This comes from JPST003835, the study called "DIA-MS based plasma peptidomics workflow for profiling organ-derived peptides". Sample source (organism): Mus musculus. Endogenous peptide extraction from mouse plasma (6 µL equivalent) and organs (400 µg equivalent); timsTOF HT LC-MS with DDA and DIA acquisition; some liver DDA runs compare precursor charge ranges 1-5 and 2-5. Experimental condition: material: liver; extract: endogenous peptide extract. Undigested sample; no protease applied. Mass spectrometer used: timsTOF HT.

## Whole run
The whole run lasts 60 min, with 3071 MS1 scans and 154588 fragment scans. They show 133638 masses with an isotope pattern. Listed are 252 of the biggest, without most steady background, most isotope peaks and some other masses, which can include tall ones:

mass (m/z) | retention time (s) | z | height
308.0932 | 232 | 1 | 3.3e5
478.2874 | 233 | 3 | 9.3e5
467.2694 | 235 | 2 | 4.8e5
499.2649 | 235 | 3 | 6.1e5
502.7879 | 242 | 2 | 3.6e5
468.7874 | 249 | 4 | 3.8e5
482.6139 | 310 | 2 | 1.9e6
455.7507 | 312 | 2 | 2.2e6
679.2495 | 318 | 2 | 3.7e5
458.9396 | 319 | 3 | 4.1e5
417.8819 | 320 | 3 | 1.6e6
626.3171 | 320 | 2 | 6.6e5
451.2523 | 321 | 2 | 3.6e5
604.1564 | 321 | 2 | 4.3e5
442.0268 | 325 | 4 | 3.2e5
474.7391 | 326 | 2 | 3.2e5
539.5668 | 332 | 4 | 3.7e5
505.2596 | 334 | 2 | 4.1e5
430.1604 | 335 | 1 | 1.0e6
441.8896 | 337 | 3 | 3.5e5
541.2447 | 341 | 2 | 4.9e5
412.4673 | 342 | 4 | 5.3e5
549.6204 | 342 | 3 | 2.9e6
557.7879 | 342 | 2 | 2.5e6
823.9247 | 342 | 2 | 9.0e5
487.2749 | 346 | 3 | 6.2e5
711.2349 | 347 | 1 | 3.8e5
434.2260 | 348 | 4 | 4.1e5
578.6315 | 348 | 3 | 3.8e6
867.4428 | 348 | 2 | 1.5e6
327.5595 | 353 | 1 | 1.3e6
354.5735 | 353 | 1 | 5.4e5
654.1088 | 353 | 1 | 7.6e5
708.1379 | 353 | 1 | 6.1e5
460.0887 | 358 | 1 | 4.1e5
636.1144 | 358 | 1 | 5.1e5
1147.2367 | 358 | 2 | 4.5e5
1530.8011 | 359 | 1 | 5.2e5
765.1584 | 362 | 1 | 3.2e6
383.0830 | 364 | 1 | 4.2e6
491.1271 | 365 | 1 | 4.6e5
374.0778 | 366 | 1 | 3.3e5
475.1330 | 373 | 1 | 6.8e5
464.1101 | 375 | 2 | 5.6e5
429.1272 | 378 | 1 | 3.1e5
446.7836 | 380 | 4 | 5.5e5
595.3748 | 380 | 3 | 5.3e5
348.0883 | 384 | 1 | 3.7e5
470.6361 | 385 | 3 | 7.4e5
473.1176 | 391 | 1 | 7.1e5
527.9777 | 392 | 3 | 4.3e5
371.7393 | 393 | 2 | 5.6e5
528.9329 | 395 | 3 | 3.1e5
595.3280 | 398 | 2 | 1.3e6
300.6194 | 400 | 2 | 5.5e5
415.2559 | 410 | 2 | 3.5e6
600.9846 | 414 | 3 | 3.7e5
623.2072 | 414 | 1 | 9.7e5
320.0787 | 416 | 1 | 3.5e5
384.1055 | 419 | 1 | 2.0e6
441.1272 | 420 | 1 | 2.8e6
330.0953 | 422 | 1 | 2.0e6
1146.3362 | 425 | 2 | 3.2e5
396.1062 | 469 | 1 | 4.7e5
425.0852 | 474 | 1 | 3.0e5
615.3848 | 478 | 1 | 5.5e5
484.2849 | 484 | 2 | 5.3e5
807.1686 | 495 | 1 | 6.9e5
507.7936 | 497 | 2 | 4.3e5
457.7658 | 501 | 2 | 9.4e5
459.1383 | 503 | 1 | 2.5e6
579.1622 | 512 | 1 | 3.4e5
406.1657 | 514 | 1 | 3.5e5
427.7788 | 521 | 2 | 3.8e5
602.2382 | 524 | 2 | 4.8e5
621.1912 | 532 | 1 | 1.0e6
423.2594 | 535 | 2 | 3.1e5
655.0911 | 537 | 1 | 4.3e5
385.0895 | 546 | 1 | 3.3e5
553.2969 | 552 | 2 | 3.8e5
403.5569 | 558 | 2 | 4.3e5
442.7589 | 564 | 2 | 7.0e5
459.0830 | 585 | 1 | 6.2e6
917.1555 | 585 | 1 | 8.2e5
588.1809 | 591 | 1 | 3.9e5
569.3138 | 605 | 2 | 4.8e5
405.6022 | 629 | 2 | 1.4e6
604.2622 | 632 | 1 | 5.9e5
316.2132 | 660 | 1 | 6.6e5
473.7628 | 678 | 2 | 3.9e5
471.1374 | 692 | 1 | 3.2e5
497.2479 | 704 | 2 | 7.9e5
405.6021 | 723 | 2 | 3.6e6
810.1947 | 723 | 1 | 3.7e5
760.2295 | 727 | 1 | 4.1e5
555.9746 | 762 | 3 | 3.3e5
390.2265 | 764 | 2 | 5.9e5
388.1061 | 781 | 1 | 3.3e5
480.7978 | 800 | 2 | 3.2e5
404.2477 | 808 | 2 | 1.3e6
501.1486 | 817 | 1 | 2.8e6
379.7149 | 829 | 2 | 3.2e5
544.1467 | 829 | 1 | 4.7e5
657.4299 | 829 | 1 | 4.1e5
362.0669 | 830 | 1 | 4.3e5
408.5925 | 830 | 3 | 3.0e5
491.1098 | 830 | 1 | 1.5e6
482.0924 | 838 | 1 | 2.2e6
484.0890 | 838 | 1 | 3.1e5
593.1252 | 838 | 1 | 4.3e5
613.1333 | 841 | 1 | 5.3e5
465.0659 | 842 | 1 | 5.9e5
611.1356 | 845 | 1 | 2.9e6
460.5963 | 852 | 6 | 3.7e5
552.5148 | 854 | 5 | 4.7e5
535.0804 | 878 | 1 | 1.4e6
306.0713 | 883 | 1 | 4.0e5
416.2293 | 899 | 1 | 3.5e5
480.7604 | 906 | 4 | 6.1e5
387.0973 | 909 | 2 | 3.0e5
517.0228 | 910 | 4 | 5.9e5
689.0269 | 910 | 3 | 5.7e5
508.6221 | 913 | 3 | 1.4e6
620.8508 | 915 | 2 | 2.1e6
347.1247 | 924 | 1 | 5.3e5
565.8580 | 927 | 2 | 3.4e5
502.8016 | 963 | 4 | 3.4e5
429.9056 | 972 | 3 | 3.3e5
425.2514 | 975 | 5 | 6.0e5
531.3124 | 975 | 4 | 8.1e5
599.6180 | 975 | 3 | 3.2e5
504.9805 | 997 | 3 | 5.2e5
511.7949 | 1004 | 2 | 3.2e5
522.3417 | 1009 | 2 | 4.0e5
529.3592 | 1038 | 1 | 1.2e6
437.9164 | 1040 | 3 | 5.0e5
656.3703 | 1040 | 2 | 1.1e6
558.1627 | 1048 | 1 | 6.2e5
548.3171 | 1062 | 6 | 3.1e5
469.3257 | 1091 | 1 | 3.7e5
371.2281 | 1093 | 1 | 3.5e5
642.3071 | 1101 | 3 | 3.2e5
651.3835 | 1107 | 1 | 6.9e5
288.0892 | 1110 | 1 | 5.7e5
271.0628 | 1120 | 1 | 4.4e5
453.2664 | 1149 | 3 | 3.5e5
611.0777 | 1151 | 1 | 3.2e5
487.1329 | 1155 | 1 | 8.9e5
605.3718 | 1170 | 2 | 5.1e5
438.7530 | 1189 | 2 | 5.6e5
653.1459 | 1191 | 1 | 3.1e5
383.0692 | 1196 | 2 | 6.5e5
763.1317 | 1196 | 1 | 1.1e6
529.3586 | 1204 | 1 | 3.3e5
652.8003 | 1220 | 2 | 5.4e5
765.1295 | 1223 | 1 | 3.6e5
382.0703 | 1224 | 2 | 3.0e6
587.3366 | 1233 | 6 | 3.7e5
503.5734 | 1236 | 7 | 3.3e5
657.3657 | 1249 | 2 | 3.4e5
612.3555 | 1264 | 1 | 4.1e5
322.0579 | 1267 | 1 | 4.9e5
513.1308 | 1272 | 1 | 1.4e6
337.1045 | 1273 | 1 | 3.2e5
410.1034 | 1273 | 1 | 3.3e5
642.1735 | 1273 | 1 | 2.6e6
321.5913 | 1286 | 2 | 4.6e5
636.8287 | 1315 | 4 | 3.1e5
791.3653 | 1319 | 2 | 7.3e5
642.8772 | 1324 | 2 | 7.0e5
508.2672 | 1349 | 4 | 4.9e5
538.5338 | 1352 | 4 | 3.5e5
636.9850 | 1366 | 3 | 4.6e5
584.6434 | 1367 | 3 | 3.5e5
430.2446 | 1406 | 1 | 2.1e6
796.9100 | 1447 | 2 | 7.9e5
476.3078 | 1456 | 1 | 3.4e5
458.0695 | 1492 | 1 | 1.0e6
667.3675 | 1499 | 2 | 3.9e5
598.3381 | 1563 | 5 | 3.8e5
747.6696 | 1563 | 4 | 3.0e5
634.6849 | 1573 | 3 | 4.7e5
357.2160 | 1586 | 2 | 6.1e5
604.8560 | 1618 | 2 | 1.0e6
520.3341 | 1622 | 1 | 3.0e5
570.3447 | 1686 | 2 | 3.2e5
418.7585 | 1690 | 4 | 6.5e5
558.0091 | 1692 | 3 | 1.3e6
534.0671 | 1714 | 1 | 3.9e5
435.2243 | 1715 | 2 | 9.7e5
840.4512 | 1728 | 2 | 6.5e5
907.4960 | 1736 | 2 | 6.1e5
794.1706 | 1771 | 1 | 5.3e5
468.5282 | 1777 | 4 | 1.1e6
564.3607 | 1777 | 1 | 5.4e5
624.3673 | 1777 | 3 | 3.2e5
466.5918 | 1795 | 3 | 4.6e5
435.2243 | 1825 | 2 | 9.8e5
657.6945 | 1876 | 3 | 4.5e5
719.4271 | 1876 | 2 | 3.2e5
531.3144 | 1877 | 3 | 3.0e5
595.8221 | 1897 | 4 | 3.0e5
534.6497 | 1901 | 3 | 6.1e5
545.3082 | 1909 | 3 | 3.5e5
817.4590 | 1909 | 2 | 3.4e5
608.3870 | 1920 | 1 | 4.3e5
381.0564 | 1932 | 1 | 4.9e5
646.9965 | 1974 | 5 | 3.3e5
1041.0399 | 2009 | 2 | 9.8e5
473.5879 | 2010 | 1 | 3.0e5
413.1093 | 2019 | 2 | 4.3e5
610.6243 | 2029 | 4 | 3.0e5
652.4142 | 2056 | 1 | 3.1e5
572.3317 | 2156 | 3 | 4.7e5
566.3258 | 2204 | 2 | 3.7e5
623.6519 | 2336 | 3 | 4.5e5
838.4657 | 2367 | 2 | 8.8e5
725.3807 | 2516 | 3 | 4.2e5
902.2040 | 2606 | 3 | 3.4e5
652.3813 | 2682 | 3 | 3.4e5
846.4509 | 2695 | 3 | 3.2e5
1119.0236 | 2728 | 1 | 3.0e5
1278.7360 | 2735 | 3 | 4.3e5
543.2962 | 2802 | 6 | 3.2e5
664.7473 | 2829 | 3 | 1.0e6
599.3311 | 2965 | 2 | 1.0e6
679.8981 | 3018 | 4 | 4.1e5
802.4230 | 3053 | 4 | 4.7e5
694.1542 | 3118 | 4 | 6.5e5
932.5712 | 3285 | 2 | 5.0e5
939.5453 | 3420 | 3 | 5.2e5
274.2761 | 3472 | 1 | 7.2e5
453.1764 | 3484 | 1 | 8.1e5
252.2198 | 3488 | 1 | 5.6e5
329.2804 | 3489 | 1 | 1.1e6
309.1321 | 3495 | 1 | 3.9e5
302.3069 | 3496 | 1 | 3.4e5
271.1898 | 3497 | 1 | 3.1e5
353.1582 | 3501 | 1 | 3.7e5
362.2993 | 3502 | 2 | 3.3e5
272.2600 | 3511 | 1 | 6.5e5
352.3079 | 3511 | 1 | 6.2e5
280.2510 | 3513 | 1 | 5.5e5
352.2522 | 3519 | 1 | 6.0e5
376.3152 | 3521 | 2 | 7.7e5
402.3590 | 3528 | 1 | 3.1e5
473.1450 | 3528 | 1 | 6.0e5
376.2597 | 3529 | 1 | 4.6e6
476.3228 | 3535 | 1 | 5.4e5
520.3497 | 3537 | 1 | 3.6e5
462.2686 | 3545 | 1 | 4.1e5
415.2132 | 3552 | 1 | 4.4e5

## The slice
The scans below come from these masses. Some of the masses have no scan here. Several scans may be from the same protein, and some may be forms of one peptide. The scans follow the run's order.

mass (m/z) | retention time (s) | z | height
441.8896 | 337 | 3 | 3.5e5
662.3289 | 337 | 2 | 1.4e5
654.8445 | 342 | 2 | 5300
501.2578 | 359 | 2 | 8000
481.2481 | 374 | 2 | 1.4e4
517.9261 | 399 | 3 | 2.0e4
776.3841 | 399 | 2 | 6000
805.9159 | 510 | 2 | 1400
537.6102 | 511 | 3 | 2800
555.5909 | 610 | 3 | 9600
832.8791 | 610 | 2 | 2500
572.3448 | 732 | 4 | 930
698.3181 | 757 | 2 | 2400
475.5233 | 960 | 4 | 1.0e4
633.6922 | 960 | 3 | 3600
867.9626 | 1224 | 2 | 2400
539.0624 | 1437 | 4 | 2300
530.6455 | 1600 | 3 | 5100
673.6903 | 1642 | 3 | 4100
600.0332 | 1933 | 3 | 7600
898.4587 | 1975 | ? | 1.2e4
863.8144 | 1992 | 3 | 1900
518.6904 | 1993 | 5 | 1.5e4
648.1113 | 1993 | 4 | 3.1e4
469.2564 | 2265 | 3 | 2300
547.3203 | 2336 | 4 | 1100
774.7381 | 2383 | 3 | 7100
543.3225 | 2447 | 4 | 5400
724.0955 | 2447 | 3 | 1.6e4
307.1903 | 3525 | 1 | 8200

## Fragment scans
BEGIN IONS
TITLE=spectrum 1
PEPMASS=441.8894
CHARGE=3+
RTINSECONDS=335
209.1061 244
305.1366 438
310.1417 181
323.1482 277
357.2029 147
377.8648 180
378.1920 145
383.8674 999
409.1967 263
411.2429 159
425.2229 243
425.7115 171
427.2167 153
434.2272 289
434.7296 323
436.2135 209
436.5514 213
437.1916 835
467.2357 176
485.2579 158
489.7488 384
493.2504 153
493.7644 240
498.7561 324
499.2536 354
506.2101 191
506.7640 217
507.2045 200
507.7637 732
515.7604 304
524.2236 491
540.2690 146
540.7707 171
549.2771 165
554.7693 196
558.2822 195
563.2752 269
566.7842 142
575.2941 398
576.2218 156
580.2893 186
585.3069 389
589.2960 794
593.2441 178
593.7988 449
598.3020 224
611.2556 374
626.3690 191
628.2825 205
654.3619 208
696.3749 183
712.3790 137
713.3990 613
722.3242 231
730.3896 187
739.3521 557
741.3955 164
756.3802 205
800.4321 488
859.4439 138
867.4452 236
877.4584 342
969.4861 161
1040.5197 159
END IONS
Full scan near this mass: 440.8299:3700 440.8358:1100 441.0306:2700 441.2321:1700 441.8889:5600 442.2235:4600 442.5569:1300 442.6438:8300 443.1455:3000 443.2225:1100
Peak identities: y_2 (310.14), y_4 (585.31), y_5 (713.40), y_5 2+ (357.20), y_6 (800.43), y_9 2+ (558.28), y_10 2+ (593.80), b_2 (209.11), b_3 (323.15), b_4 (437.19), b_5 (524.22), b_6 (611.26), b_7 (739.35), b_8 (867.45), b_8 2+ (434.23), b_9 2+ (507.76), b_10 2+ (589.30), y_5-NH3 (696.37), y_9-H2O 2+ (549.28), b_3-H2O (305.14), b_5-H2O (506.21), b_6-H2O (593.24), b_7-NH3 (722.32), b_8-H2O 2+ (425.22), b_8-NH3 2+ (425.71), b_9-H2O 2+ (498.76), b_9-NH3 2+ (499.25), b_10-H2O 2+ (580.29), a_4 (409.20), parent-NH3 3+ (436.21), parent-NH3 3+ isotope (436.55)
Best match: HANNSSKKFYQ
Match confidence: 0.99
Could also be: nothing close

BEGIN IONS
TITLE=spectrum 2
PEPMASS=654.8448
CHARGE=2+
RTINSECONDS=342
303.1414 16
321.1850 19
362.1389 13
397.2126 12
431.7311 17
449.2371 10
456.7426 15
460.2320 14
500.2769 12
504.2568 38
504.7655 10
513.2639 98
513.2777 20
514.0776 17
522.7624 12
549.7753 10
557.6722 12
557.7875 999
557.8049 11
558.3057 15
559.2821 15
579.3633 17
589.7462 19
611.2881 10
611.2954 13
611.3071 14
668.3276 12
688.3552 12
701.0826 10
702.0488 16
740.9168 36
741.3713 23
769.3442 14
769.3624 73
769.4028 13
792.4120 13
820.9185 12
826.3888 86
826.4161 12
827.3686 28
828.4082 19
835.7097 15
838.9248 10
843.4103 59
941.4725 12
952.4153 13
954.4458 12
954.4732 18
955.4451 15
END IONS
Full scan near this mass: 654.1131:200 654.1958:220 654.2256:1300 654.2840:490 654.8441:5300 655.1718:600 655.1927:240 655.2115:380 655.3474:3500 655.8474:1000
Peak identities: none made
Best match: unassigned

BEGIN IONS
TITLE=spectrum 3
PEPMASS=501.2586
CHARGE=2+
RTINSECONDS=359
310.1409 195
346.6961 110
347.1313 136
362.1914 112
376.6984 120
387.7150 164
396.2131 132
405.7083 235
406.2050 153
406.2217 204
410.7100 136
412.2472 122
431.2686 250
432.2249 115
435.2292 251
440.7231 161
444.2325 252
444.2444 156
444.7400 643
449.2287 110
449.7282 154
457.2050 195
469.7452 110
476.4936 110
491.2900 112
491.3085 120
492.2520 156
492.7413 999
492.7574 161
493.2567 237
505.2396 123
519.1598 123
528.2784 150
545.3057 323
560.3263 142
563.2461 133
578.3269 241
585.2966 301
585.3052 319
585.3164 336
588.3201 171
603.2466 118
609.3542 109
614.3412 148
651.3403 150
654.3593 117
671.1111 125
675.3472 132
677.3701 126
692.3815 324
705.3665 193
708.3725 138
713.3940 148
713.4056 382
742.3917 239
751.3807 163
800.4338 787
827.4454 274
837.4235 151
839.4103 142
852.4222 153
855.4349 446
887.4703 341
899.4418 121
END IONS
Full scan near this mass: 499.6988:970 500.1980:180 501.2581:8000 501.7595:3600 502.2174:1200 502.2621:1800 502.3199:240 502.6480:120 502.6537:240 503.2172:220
Compared with scan 1, this peptide measures about 322.14 Da lighter. Recurring here: that scan's y_2, y_4, y_5 and y_6. Shifted by that mass, divided by the ion's charge: that scan's b_8 to 545.31 (b_5 here), b_9 2+ to 346.70 (b_6 2+ here).
Peak identities: y_2 (310.14), y_3 (457.21), y_4 (585.31), y_5 (713.39), y_6 (800.43), y_7 (887.47), y_7 2+ (444.23), b_5 (545.31), b_6 (692.38), b_6 2+ (346.70), b_7 (855.43), y_7-H2O 2+ (435.23), b_5-NH3 (528.28), b_6-NH3 (675.35), b_7-H2O (837.42), a_7 (827.45), parent-H2O 2+ (492.25), parent-NH3 2+ (492.74), parent-H2O 2+ isotope (492.76)
Best match: NSSKKFYQ
Match confidence: 0.99
Could also be: nothing close

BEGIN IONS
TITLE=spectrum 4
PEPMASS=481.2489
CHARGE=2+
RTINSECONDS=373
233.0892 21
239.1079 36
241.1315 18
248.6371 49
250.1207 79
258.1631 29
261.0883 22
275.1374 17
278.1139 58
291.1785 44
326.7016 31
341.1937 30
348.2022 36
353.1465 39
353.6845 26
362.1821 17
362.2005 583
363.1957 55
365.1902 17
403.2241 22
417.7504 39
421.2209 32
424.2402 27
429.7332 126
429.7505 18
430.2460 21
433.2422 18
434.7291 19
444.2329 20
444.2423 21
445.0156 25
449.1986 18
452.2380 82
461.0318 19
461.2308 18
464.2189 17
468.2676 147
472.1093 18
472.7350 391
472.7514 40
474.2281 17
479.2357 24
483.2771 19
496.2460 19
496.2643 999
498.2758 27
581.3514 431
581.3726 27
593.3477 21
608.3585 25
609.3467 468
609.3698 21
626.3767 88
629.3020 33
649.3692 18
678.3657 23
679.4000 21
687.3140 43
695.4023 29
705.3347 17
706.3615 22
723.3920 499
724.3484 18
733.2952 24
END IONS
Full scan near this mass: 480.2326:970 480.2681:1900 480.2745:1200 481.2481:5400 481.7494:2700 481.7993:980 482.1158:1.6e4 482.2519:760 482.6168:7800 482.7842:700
Peak identities: y_3 (353.15), b_4 (496.26), b_4 2+ (248.64), b_5 (609.35), b_6 (723.39), b_6 2+ (362.20), y_6-NH3 (687.31), b_2-NH3 (241.13), b_3-H2O (341.19), b_4-NH3 (479.24), b_6-NH3 (706.36), b_6-NH3 2+ (353.68), b_7-H2O 2+ (434.73), a_4 (468.27), a_5 (581.35), parent-NH3 2+ (472.74), int. NY-CO (250.12), int. NY (278.11)
Best match: TRTHINYG
Match confidence: 0.90
Could also be: nothing close

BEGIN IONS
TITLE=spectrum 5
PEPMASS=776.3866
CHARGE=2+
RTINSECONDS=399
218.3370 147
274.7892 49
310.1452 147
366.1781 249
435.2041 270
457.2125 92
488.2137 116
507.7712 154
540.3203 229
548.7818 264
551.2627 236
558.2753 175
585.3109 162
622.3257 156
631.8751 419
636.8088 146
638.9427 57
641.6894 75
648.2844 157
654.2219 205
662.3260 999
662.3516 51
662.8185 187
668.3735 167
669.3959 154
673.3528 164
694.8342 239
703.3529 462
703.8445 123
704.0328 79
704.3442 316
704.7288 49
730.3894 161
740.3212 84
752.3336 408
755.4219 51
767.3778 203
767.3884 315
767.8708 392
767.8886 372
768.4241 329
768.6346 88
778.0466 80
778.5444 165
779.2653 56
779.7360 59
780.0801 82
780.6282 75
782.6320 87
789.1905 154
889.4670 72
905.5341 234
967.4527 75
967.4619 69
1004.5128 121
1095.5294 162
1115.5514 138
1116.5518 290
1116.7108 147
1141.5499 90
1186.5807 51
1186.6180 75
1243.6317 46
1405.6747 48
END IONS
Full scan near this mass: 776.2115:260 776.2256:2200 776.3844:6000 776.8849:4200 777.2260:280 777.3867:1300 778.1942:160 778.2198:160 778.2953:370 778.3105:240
Compared with scan 1, this peptide measures about 228.11 Da heavier. Recurring here: that scan's y_2, y_4 and y_9 2+. Shifted by that mass, divided by the ion's charge: that scan's b_3 to 551.26 (b_5 here), b_5 to 752.33 (b_7 here), b_7 to 967.46 (b_9 here), b_10 2+ to 703.35 (b_12 2+ here).
Peak identities: y_2 (310.15), y_3 (457.21), y_4 (585.31), y_9 (1115.55), y_9 2+ (558.28), y_10 (1186.58), y_11 2+ (662.33), b_3 (366.18), b_5 (551.26), b_7 (752.33), b_9 (967.46), b_12 (1405.67), b_12 2+ (703.35), b_6-NH3 (648.28), b_12-NH3 2+ (694.83), parent-H2O 2+ (767.38), parent-NH3 2+ (767.87)
Best match: LDHANNSSKKFYQ
Match confidence: 0.99
Could also be: nothing close

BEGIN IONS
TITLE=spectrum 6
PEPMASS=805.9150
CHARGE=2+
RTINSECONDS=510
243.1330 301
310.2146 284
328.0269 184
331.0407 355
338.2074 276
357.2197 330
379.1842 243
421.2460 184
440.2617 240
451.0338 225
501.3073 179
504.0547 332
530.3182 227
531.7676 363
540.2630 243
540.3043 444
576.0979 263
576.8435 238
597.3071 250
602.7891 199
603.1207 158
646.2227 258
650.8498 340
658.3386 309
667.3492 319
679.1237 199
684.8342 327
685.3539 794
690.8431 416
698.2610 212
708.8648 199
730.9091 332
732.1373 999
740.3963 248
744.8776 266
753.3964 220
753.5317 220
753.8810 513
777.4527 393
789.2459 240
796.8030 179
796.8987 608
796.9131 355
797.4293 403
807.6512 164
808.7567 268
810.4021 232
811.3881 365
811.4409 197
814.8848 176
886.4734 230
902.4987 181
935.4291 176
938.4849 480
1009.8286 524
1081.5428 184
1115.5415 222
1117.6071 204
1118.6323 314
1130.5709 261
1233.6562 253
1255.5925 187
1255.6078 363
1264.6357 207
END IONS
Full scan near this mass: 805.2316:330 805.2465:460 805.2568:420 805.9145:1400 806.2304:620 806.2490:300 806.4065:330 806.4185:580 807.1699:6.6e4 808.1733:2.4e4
Peak identities: y_4 (379.18), y_9 (938.48), y_12 (1255.61), y_13 2+ (684.83), b_2 (243.13), b_8 (902.50), b_10 (1117.61), b_12 2+ (667.35), b_14 2+ (753.40), b_3-H2O (338.21), b_5-H2O (540.30), b_12-H2O 2+ (658.34), b_13-H2O 2+ (708.86), b_14-NH3 2+ (744.88), parent-H2O 2+ (796.90)
Best match: EIITTDKTSKDTTAS
Match confidence: 0.99
Could also be: nothing close

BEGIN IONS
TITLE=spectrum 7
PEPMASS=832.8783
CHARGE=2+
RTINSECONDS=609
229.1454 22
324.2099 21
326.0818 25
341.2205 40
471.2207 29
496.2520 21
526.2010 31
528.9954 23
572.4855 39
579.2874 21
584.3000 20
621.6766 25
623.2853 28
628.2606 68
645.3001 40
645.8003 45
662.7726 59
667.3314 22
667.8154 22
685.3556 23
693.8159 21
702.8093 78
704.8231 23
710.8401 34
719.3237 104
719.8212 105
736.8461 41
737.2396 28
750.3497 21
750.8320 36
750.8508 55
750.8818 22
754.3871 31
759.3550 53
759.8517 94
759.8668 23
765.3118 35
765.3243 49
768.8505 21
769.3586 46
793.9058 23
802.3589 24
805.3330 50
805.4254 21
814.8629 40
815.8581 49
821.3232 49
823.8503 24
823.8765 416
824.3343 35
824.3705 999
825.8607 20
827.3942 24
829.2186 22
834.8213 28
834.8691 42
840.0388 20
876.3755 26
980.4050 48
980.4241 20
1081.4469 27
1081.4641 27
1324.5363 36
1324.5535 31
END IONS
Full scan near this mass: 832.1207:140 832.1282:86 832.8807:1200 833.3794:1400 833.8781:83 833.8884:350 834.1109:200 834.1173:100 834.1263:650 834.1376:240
Peak identities: y_5 (628.26), y_6 (765.31), y_8 (980.41), y_9 (1081.45), y_11 (1324.54), y_11 2+ (662.77), y_12 2+ (719.32), y_13 2+ (768.85), b_3 (341.22), b_5 (584.30), b_6 (685.36), b_11 2+ (645.30), b_12 2+ (702.81), b_13 2+ (759.36), y_13-H2O 2+ (759.85), b_6-H2O (667.33), b_7-H2O (754.39), b_12-H2O 2+ (693.82), b_13-H2O 2+ (750.35), b_13-NH3 2+ (750.83), parent-H2O 2+ (823.88), parent-NH3 2+ (824.37), b_11 2+ isotope (645.80), y_12 2+ isotope (719.82)
Best match: QVINETSQHHDDLE
Match confidence: 0.99
Could also be: nothing close

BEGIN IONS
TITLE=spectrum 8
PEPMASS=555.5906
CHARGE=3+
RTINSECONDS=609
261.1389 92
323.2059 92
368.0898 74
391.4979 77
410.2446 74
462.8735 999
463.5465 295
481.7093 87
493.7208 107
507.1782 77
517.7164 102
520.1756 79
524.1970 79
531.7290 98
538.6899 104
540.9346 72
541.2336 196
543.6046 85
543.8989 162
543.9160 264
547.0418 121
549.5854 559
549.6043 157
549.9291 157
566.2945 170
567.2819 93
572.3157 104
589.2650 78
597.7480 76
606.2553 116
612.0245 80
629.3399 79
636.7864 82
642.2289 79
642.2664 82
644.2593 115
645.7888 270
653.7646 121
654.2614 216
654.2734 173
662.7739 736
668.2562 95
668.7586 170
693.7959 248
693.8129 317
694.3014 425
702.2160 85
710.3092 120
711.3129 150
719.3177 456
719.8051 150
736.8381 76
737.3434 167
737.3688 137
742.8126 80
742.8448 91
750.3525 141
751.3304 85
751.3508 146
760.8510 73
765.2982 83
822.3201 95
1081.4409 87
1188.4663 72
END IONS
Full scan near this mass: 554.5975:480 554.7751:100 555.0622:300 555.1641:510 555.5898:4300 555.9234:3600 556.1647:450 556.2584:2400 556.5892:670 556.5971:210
Same neutral mass as scan 7, at another charge and at about the same time. Recurring here: scan 7's y_9, y_11 2+ and y_12 2+.
Peak identities: y_9 (1081.44), y_9 2+ (541.23), y_11 2+ (662.77), y_12 2+ (719.32), y_8-H2O 2+ (481.71), y_11-H2O 2+ (653.76), y_11-NH3 2+ (654.26), y_12-H2O 2+ (710.31), b_3-H2O (323.21), b_5-H2O (566.29), b_5-NH3 (567.28), b_11-NH3 2+ (636.79), b_12-H2O 2+ (693.81), b_12-NH3 2+ (694.30), b_13-H2O 2+ (750.35), parent-H2O 3+ (549.59)
Best match: QVINETSQHHDDLE
Match confidence: 0.60
Could also be: none of these, 0.40

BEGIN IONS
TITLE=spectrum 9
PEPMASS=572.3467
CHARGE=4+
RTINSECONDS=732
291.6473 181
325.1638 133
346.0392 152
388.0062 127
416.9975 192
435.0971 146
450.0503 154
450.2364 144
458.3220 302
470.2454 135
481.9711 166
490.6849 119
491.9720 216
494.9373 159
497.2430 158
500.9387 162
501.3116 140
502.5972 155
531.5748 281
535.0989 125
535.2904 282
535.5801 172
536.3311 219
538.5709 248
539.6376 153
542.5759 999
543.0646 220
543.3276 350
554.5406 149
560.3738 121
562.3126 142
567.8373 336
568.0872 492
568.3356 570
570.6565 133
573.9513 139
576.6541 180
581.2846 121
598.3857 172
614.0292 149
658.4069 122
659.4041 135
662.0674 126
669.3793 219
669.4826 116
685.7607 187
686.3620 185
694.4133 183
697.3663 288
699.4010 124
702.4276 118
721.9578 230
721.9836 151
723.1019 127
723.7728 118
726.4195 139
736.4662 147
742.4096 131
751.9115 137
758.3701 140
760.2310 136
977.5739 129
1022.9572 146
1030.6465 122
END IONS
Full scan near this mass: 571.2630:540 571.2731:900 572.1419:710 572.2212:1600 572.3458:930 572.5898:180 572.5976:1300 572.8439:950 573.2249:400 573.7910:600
Peak identities: y_5 (560.37), y_8 2+ (458.32), y_9 (1030.65), y_13 2+ (721.96), b_4 (470.25), b_6 (697.37), b_12 2+ (686.36), b_19 3+ (723.10), b_3-NH3 (325.16), b_5-NH3 (581.28), a_6 (669.38), parent-H2O 4+ (567.84), parent-NH3 4+ (568.09), parent-NH3 4+ isotope (568.34)
Best match: RGQQQVFKGLNDKVKKKALT
Match confidence: 0.90
Could also be: nothing close

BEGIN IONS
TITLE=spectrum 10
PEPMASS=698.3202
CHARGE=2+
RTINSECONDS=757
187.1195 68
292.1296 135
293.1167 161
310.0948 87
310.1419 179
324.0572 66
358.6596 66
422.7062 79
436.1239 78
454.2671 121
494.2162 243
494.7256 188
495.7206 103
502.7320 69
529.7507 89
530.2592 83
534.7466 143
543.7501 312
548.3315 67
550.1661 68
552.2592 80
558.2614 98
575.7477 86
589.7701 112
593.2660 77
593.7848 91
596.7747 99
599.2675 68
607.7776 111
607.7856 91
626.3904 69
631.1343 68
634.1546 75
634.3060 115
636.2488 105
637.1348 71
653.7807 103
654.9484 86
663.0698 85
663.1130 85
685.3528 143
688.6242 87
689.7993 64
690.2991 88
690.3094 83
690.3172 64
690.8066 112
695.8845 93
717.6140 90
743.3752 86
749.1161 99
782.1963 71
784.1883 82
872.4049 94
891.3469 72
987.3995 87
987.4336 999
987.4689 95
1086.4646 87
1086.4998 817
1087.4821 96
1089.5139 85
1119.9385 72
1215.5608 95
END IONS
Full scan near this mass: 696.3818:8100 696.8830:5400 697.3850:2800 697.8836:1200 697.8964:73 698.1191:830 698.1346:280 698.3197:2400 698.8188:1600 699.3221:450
Peak identities: y_2 (310.14), b_4 (454.27), b_8 (872.40), b_9 (987.43), b_9 2+ (494.22), b_10 (1086.50), b_10 2+ (543.75), b_11 2+ (607.78), y_2-H2O (292.13), y_2-NH3 (293.12), y_5-NH3 (636.25), b_10-H2O 2+ (534.75), b_11-NH3 2+ (599.27), parent-NH3 2+ (689.80), parent-NH3 2+ isotope (690.30), parent-NH3 2+ 2nd isotope (690.81)
Best match: KPEVSSDEDVQY
Match confidence: 0.90
Could also be: nothing close

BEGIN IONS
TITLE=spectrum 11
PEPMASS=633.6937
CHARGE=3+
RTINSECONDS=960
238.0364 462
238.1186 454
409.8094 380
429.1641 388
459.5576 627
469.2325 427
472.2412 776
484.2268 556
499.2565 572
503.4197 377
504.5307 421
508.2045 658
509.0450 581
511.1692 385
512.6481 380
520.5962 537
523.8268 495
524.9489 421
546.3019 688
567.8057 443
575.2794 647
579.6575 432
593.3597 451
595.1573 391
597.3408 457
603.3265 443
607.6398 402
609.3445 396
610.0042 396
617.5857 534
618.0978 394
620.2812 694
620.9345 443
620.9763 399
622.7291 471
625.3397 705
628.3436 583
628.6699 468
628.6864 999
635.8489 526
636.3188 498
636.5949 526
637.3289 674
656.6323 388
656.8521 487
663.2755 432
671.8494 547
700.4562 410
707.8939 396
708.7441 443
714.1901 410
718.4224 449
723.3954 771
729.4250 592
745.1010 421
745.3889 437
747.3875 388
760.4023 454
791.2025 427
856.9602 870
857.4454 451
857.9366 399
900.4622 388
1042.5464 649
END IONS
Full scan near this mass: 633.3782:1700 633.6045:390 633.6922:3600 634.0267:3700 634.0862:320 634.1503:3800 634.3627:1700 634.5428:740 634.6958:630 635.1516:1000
Peak identities: y_7 (729.43), b_5 (609.34), b_6 (723.40), b_8 2+ (472.24), b_9 (1042.55), b_12 2+ (671.85)
Best match: TRTHINYGVKGDVAVIR
Match confidence: 0.90
Could also be: nothing close

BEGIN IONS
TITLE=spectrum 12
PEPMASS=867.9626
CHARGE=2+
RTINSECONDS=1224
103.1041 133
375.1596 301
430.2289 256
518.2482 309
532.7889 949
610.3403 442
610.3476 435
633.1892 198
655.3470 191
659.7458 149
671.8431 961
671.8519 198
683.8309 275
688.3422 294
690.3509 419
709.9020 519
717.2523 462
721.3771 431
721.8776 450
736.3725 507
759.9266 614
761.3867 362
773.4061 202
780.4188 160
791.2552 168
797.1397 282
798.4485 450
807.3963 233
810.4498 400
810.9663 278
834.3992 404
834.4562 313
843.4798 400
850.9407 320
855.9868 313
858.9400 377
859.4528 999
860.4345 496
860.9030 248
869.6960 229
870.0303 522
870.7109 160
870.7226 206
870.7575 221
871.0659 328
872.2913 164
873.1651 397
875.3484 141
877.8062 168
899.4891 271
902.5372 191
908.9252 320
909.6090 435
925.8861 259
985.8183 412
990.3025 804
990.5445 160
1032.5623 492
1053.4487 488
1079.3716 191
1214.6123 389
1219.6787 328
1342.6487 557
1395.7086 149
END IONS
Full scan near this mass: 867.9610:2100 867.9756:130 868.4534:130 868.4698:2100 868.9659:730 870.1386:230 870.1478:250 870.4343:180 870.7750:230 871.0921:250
Peak identities: y_7 (834.46), y_8 (990.54), y_14 2+ (759.93), y_15 2+ (810.45), b_5 (518.25), b_7 (688.34), b_12 (1214.61), b_13 2+ (671.84), b_14 2+ (721.38), parent-NH3 2+ (859.45), b_14 2+ isotope (721.88)
Best match: DTTVTGLGRGQQQVFK
Match confidence: 0.98
Could also be: nothing close

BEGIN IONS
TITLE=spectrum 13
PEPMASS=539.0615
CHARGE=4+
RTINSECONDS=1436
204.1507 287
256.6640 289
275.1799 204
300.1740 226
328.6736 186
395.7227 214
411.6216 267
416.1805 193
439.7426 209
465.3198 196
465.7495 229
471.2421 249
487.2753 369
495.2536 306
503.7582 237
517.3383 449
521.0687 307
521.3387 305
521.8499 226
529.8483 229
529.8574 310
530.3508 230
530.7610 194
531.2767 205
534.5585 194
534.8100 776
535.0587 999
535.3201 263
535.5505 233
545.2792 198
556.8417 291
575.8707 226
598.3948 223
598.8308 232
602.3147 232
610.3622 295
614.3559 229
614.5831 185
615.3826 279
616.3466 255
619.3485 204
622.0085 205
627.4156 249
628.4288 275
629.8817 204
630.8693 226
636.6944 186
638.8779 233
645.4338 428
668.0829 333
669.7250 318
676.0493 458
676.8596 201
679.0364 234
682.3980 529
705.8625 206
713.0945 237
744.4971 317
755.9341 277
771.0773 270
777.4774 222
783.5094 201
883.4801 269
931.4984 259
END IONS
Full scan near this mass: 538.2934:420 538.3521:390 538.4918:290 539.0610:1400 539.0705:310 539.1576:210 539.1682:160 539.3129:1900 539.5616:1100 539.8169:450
Peak identities: y_4 (517.34), y_5 (645.43), y_6 (744.50), y_8 2+ (465.32), y_11 2+ (638.88), y_12 2+ (682.40), y_13 2+ (755.93), b_6 2+ (395.72), b_8 2+ (503.76), b_15 2+ (883.48), y_5-H2O (627.42), y_9-H2O 2+ (529.85), y_11-H2O 2+ (629.88), b_8-NH3 2+ (495.25), b_9-NH3 2+ (530.76), parent-H2O 4+ (534.56), parent-NH3 4+ (534.81), y_9-H2O 2+ isotope (530.35), parent-NH3 4+ isotope (535.06)
Best match: KTRAWFSEAFGKVKEKLK
Match confidence: 0.99
Could also be: nothing close

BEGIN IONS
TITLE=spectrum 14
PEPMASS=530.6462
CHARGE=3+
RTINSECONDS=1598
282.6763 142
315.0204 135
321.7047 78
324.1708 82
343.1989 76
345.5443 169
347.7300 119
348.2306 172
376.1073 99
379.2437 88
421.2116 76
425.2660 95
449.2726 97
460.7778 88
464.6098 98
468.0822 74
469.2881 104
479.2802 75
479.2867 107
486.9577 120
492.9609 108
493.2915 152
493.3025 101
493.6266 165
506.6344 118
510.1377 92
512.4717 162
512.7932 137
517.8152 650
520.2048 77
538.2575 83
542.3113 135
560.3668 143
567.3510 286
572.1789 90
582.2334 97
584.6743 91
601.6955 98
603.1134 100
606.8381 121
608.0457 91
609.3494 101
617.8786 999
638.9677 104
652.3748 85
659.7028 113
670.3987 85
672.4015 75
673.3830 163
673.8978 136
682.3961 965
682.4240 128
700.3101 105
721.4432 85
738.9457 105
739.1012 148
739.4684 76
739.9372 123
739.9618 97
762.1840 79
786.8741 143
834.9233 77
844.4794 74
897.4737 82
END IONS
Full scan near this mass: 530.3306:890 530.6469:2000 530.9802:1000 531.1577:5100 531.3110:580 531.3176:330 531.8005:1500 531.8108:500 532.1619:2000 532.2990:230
Peak identities: y_3 (425.27), y_5 2+ (347.73), y_7 2+ (469.29), y_8 2+ (517.82), y_9 2+ (567.35), y_10 2+ (617.88), y_11 2+ (682.40), y_12 2+ (738.95), y_12 3+ (492.96), y_4-NH3 2+ (282.68), y_7-NH3 2+ (460.78), y_10-NH3 2+ (609.35), y_11-H2O 2+ (673.38), y_11-NH3 2+ (673.90), y_12 3+ isotope (493.29), y_12 3+ 2nd isotope (493.63)
Best match: (+42.01)-ALETVPKDLRHLR
Match confidence: 0.99
Could also be: nothing close

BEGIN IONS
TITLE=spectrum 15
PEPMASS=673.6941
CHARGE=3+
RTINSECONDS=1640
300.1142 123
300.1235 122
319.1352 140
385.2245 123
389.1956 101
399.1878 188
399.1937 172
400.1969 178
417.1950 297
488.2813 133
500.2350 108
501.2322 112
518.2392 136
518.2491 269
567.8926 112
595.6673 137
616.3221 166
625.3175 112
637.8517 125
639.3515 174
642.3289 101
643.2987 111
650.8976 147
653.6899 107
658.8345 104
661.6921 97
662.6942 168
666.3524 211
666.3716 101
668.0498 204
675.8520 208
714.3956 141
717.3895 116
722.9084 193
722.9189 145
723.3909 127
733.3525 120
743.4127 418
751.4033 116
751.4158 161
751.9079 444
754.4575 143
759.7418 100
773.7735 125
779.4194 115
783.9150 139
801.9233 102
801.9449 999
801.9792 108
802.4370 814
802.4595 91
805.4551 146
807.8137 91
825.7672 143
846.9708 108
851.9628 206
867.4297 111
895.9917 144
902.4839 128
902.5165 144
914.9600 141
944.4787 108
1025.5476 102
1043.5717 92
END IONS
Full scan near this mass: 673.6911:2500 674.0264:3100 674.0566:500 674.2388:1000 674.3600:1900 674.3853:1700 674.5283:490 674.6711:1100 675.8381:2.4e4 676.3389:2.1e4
Peak identities: y_7 (805.46), y_11 2+ (637.85), y_12 2+ (666.37), y_13 2+ (722.91), y_14 2+ (751.42), y_15 2+ (801.94), b_4 (417.20), b_5 (518.25), y_13-NH3 2+ (714.40), b_3-H2O (300.12), b_4-H2O (399.19), b_5-H2O (500.24)
Best match: DTTVTGLGRGQQQVFKGLN
Match confidence: 0.90
Could also be: nothing close

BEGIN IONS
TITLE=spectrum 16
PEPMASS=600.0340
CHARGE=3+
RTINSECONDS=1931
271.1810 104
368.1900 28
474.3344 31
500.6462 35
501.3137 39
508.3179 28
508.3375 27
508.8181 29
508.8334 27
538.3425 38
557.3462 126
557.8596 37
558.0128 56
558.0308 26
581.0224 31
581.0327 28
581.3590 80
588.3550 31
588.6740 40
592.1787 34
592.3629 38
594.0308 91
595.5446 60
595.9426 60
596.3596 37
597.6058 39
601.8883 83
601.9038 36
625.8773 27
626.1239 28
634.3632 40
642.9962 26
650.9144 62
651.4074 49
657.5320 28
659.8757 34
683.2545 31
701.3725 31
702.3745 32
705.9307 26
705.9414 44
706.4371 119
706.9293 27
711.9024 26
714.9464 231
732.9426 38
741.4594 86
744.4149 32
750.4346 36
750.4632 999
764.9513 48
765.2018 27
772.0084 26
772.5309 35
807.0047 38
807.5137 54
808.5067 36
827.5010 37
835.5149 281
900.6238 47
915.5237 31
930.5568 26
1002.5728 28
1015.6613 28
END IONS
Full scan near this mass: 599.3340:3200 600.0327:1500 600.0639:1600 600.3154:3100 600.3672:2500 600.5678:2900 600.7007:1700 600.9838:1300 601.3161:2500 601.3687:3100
Peak identities: y_4 (474.33), y_7 (772.53), y_8 (900.62), y_9 (1015.66), y_9 2+ (508.34), y_10 2+ (557.86), y_12 2+ (650.91), y_13 2+ (714.95), y_14 2+ (750.46), y_15 2+ (807.00), y_15 3+ (538.34), y_16 2+ (835.51), y_16 3+ (557.35), y_17 3+ (581.02), y_13-H2O 2+ (705.94), y_13-NH3 2+ (706.44), y_14-H2O 2+ (741.46), parent-H2O 3+ (594.03), y_15 2+ isotope (807.51)
Best match: GAGIAQVSVDKGLKTLLK
Match confidence: 0.99
Could also be: nothing close

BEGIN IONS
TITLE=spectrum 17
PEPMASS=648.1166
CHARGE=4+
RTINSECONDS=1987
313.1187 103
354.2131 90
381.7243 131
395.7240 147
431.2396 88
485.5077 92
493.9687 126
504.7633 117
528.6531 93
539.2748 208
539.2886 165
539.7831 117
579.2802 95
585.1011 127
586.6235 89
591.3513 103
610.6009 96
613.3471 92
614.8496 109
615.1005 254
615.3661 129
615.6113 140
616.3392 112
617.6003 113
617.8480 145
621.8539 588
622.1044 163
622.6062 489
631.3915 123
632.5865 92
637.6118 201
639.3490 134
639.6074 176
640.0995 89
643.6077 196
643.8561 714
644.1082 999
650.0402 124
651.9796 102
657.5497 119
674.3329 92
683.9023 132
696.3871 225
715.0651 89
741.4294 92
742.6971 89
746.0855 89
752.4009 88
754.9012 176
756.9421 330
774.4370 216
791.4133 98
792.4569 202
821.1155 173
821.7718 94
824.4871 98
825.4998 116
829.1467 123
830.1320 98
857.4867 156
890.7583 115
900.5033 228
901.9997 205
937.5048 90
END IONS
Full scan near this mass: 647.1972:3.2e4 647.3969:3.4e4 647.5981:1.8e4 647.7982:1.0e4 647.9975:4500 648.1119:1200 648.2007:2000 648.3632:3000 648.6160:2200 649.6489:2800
Peak identities: y_6 (696.39), y_7 (824.49), y_13 2+ (756.94), y_14 2+ (792.46), y_14 3+ (528.65), y_16 2+ (900.50), y_21 3+ (821.12), b_6 2+ (395.72), b_9 2+ (539.27), b_13 2+ (754.90), b_19 3+ (746.09), parent-H2O 4+ (643.61), parent-NH3 4+ (643.86), parent-NH3 4+ isotope (644.11)
Best match: KTRAWFSEAFGKVKEKLKTTFS
Match confidence: 0.90
Could also be: nothing close

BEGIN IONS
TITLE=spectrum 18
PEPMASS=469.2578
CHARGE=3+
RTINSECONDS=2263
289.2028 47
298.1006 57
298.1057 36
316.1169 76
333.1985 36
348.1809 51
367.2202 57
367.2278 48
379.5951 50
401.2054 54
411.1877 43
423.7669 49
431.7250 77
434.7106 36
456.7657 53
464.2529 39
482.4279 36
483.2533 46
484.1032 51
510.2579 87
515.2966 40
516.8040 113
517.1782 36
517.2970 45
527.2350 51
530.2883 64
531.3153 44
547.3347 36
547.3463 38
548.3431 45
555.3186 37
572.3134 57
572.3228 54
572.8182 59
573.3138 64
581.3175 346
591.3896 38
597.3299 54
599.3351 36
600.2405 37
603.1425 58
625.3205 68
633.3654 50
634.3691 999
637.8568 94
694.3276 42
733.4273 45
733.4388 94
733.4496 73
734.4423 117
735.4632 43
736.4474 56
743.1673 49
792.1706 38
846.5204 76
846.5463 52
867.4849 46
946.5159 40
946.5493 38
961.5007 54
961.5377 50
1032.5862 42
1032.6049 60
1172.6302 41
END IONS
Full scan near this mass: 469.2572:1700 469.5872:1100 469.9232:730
Peak identities: y_4 (547.33), y_5 (634.37), y_6 (733.44), y_6 2+ (367.22), y_7 (846.52), y_7 2+ (423.77), y_8 (961.54), y_9 (1032.59), y_9 2+ (516.80), y_10 2+ (581.32), y_11 2+ (637.86), y_10-H2O 2+ (572.31), y_10-H2O 2+ isotope (572.82)
Best match: MLEADLVSKMLR
Match confidence: 0.99
Could also be: nothing close

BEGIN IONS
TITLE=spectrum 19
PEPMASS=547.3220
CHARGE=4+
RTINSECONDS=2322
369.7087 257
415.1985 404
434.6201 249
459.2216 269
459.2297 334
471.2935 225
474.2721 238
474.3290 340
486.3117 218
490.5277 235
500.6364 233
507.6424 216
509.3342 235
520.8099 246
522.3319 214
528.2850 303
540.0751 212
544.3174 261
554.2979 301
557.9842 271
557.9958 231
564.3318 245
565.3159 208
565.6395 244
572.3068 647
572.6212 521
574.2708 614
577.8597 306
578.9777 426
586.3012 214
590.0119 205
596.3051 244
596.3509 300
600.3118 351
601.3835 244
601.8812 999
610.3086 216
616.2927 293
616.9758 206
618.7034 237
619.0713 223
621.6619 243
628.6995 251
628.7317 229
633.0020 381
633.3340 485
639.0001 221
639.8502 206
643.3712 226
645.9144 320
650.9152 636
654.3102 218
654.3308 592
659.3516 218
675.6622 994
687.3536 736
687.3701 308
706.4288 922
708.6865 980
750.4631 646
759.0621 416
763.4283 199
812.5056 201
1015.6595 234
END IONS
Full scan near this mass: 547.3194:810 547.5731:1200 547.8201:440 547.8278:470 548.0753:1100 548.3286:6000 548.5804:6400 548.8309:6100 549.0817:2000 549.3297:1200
Relative to scan 16, this peptide measures about 388.18 Da heavier. Recurring here: scan 16's y_4, y_9, y_12 2+ and y_14 2+.
Peak identities: y_4 (474.33), y_9 (1015.66), y_11 2+ (601.38), y_12 2+ (650.92), y_14 2+ (750.46), y_14 3+ (500.64), b_7 (574.27), b_8 (687.35), y_13-NH3 2+ (706.43)
Best match: AGLM(+15.99)GAGIAQVSVDKGLKTLLK
Match confidence: 0.90
Could also be: nothing close

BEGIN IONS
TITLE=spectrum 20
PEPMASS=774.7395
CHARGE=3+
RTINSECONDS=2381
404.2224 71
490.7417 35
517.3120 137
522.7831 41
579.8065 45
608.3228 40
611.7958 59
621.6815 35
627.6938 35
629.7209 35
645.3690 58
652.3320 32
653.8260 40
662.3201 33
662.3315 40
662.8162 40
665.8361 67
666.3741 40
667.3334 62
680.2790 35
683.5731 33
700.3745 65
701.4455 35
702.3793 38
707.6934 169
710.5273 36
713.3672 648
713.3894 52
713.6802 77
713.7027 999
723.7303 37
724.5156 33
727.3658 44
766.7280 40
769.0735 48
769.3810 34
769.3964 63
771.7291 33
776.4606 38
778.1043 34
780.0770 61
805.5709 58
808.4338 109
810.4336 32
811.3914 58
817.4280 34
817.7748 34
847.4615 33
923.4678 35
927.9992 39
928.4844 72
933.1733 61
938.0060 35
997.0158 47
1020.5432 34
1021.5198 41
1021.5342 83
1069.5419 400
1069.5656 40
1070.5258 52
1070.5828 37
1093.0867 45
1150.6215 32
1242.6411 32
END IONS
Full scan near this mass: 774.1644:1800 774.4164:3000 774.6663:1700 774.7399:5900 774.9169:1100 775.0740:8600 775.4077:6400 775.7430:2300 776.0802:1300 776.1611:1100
Peak identities: y_3 (404.22), y_4 (517.31), y_5 (645.37), y_6 (808.43), y_7 (923.47), y_8 2+ (490.74), y_10 2+ (611.80), y_11 2+ (662.32), y_17 2+ (1069.54), y_17 3+ (713.37), b_12 2+ (700.37), parent-NH3 3+ (769.07), y_11 2+ isotope (662.82), y_17 3+ isotope (713.70)
Best match: ALPWVRYITQNGDYQLRTQ
Match confidence: 0.99
Could also be: nothing close

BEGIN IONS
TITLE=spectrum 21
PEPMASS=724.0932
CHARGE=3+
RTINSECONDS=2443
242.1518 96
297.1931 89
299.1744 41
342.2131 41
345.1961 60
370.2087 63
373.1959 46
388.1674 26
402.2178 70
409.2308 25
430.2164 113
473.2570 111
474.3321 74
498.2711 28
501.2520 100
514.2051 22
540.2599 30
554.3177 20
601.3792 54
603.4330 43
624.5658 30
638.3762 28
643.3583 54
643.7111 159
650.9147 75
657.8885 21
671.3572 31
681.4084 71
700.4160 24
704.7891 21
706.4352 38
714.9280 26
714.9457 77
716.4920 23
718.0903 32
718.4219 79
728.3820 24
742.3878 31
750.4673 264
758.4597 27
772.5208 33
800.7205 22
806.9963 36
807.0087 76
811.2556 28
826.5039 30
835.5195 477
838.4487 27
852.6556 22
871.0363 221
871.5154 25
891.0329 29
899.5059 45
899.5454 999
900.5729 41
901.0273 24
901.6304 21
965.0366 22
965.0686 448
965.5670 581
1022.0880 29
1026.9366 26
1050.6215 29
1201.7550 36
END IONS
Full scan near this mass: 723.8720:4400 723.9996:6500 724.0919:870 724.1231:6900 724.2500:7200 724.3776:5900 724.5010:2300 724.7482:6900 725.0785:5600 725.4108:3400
Relative to scan 19, the neutral mass is about 16.00 Da lighter. The peaks in common include scan 19's y_4, y_11 2+, y_12 2+ and y_14 2+. Shifted by that mass: scan 19's b_8 to 671.36.
Peak identities: y_4 (474.33), y_7 (772.52), y_11 (1201.76), y_11 2+ (601.38), y_12 2+ (650.91), y_13 2+ (714.95), y_14 2+ (750.47), y_15 2+ (807.01), y_16 2+ (835.52), y_17 2+ (871.04), y_18 2+ (899.55), y_19 2+ (965.07), y_19 3+ (643.71), y_20 3+ (681.41), y_21 3+ (700.42), b_3 (242.15), b_4 (373.20), b_5 (430.22), b_6 (501.25), b_8 (671.36), b_9 (742.39), b_16 2+ (728.38), b_19 2+ (899.51), y_13-NH3 2+ (706.44), y_16-H2O 2+ (826.50), y_18-NH3 2+ (891.03), b_7-H2O (540.26), a_4 (345.20), a_5 (402.22), a_6 (473.26), a_8 (643.36), parent-H2O 3+ (718.09), parent-NH3 3+ (718.42), int. AQV (299.17), int. GIAQ (370.21), y_19 2+ isotope (965.57)
Best match: AGLMGAGIAQVSVDKGLKTLLK
Match confidence: 0.99
Could also be: nothing close

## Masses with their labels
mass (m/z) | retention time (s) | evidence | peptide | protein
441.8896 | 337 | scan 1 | HANNSSKKFYQ | Hadha
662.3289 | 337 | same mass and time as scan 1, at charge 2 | HANNSSKKFYQ | Hadha
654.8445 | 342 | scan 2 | not assigned | -
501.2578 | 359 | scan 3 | NSSKKFYQ | Hadha
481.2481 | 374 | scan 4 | TRTHINYG | Hadha
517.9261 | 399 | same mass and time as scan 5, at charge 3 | LDHANNSSKKFYQ | Hadha
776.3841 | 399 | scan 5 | LDHANNSSKKFYQ | Hadha
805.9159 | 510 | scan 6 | EIITTDKTSKDTTAS | Hadha
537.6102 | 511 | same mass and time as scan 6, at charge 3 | EIITTDKTSKDTTAS | Hadha
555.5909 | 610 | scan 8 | QVINETSQHHDDLE (uncertain) | Vim, if the peptide is right
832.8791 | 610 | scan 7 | QVINETSQHHDDLE | Vim
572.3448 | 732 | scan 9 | RGQQQVFKGLNDKVKKKALT | Hadha
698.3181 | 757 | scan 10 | KPEVSSDEDVQY | Hadha
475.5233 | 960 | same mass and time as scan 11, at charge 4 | TRTHINYGVKGDVAVIR | Hadha
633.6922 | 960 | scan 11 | TRTHINYGVKGDVAVIR | Hadha
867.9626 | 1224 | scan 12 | DTTVTGLGRGQQQVFK | Hadha
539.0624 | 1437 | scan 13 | KTRAWFSEAFGKVKEKLK | Apoc1
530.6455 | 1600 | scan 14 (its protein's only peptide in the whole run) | (+42.01)-ALETVPKDLRHLR | Supt4h1a (or a close relative) (rests on one peptide)
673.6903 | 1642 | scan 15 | DTTVTGLGRGQQQVFKGLN | Hadha
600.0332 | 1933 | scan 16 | GAGIAQVSVDKGLKTLLK | Hadha
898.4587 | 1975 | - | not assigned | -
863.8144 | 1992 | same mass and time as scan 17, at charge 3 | KTRAWFSEAFGKVKEKLKTTFS | Apoc1
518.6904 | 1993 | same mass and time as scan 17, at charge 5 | KTRAWFSEAFGKVKEKLKTTFS | Apoc1
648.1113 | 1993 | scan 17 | KTRAWFSEAFGKVKEKLKTTFS | Apoc1
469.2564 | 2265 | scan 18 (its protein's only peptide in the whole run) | MLEADLVSKMLR | Tdrd7 (rests on one peptide)
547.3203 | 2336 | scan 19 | AGLM(+15.99)GAGIAQVSVDKGLKTLLK | Hadha
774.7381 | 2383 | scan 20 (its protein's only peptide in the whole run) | ALPWVRYITQNGDYQLRTQ | Ap1m1 (rests on one peptide)
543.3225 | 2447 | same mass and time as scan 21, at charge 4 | AGLMGAGIAQVSVDKGLKTLLK | Hadha
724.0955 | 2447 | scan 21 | AGLMGAGIAQVSVDKGLKTLLK | Hadha
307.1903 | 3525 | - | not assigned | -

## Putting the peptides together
- Scans 1, 3, 4, 5, 6, 9, 10, 11, 12, 15, 16, 19 and 21: 12 peptides of Trifunctional enzyme subunit alpha, mitochondrial (Hadha, Q8BMS1). These scans cover residues 37-53, 369-418, 510-524, 664-675 and 751-763 of its 763 residues.
- Scans 13 and 17: 2 peptides of Apolipoprotein C-I (Apoc1, P34928). These scans cover residues 67-88 of its 88 residues.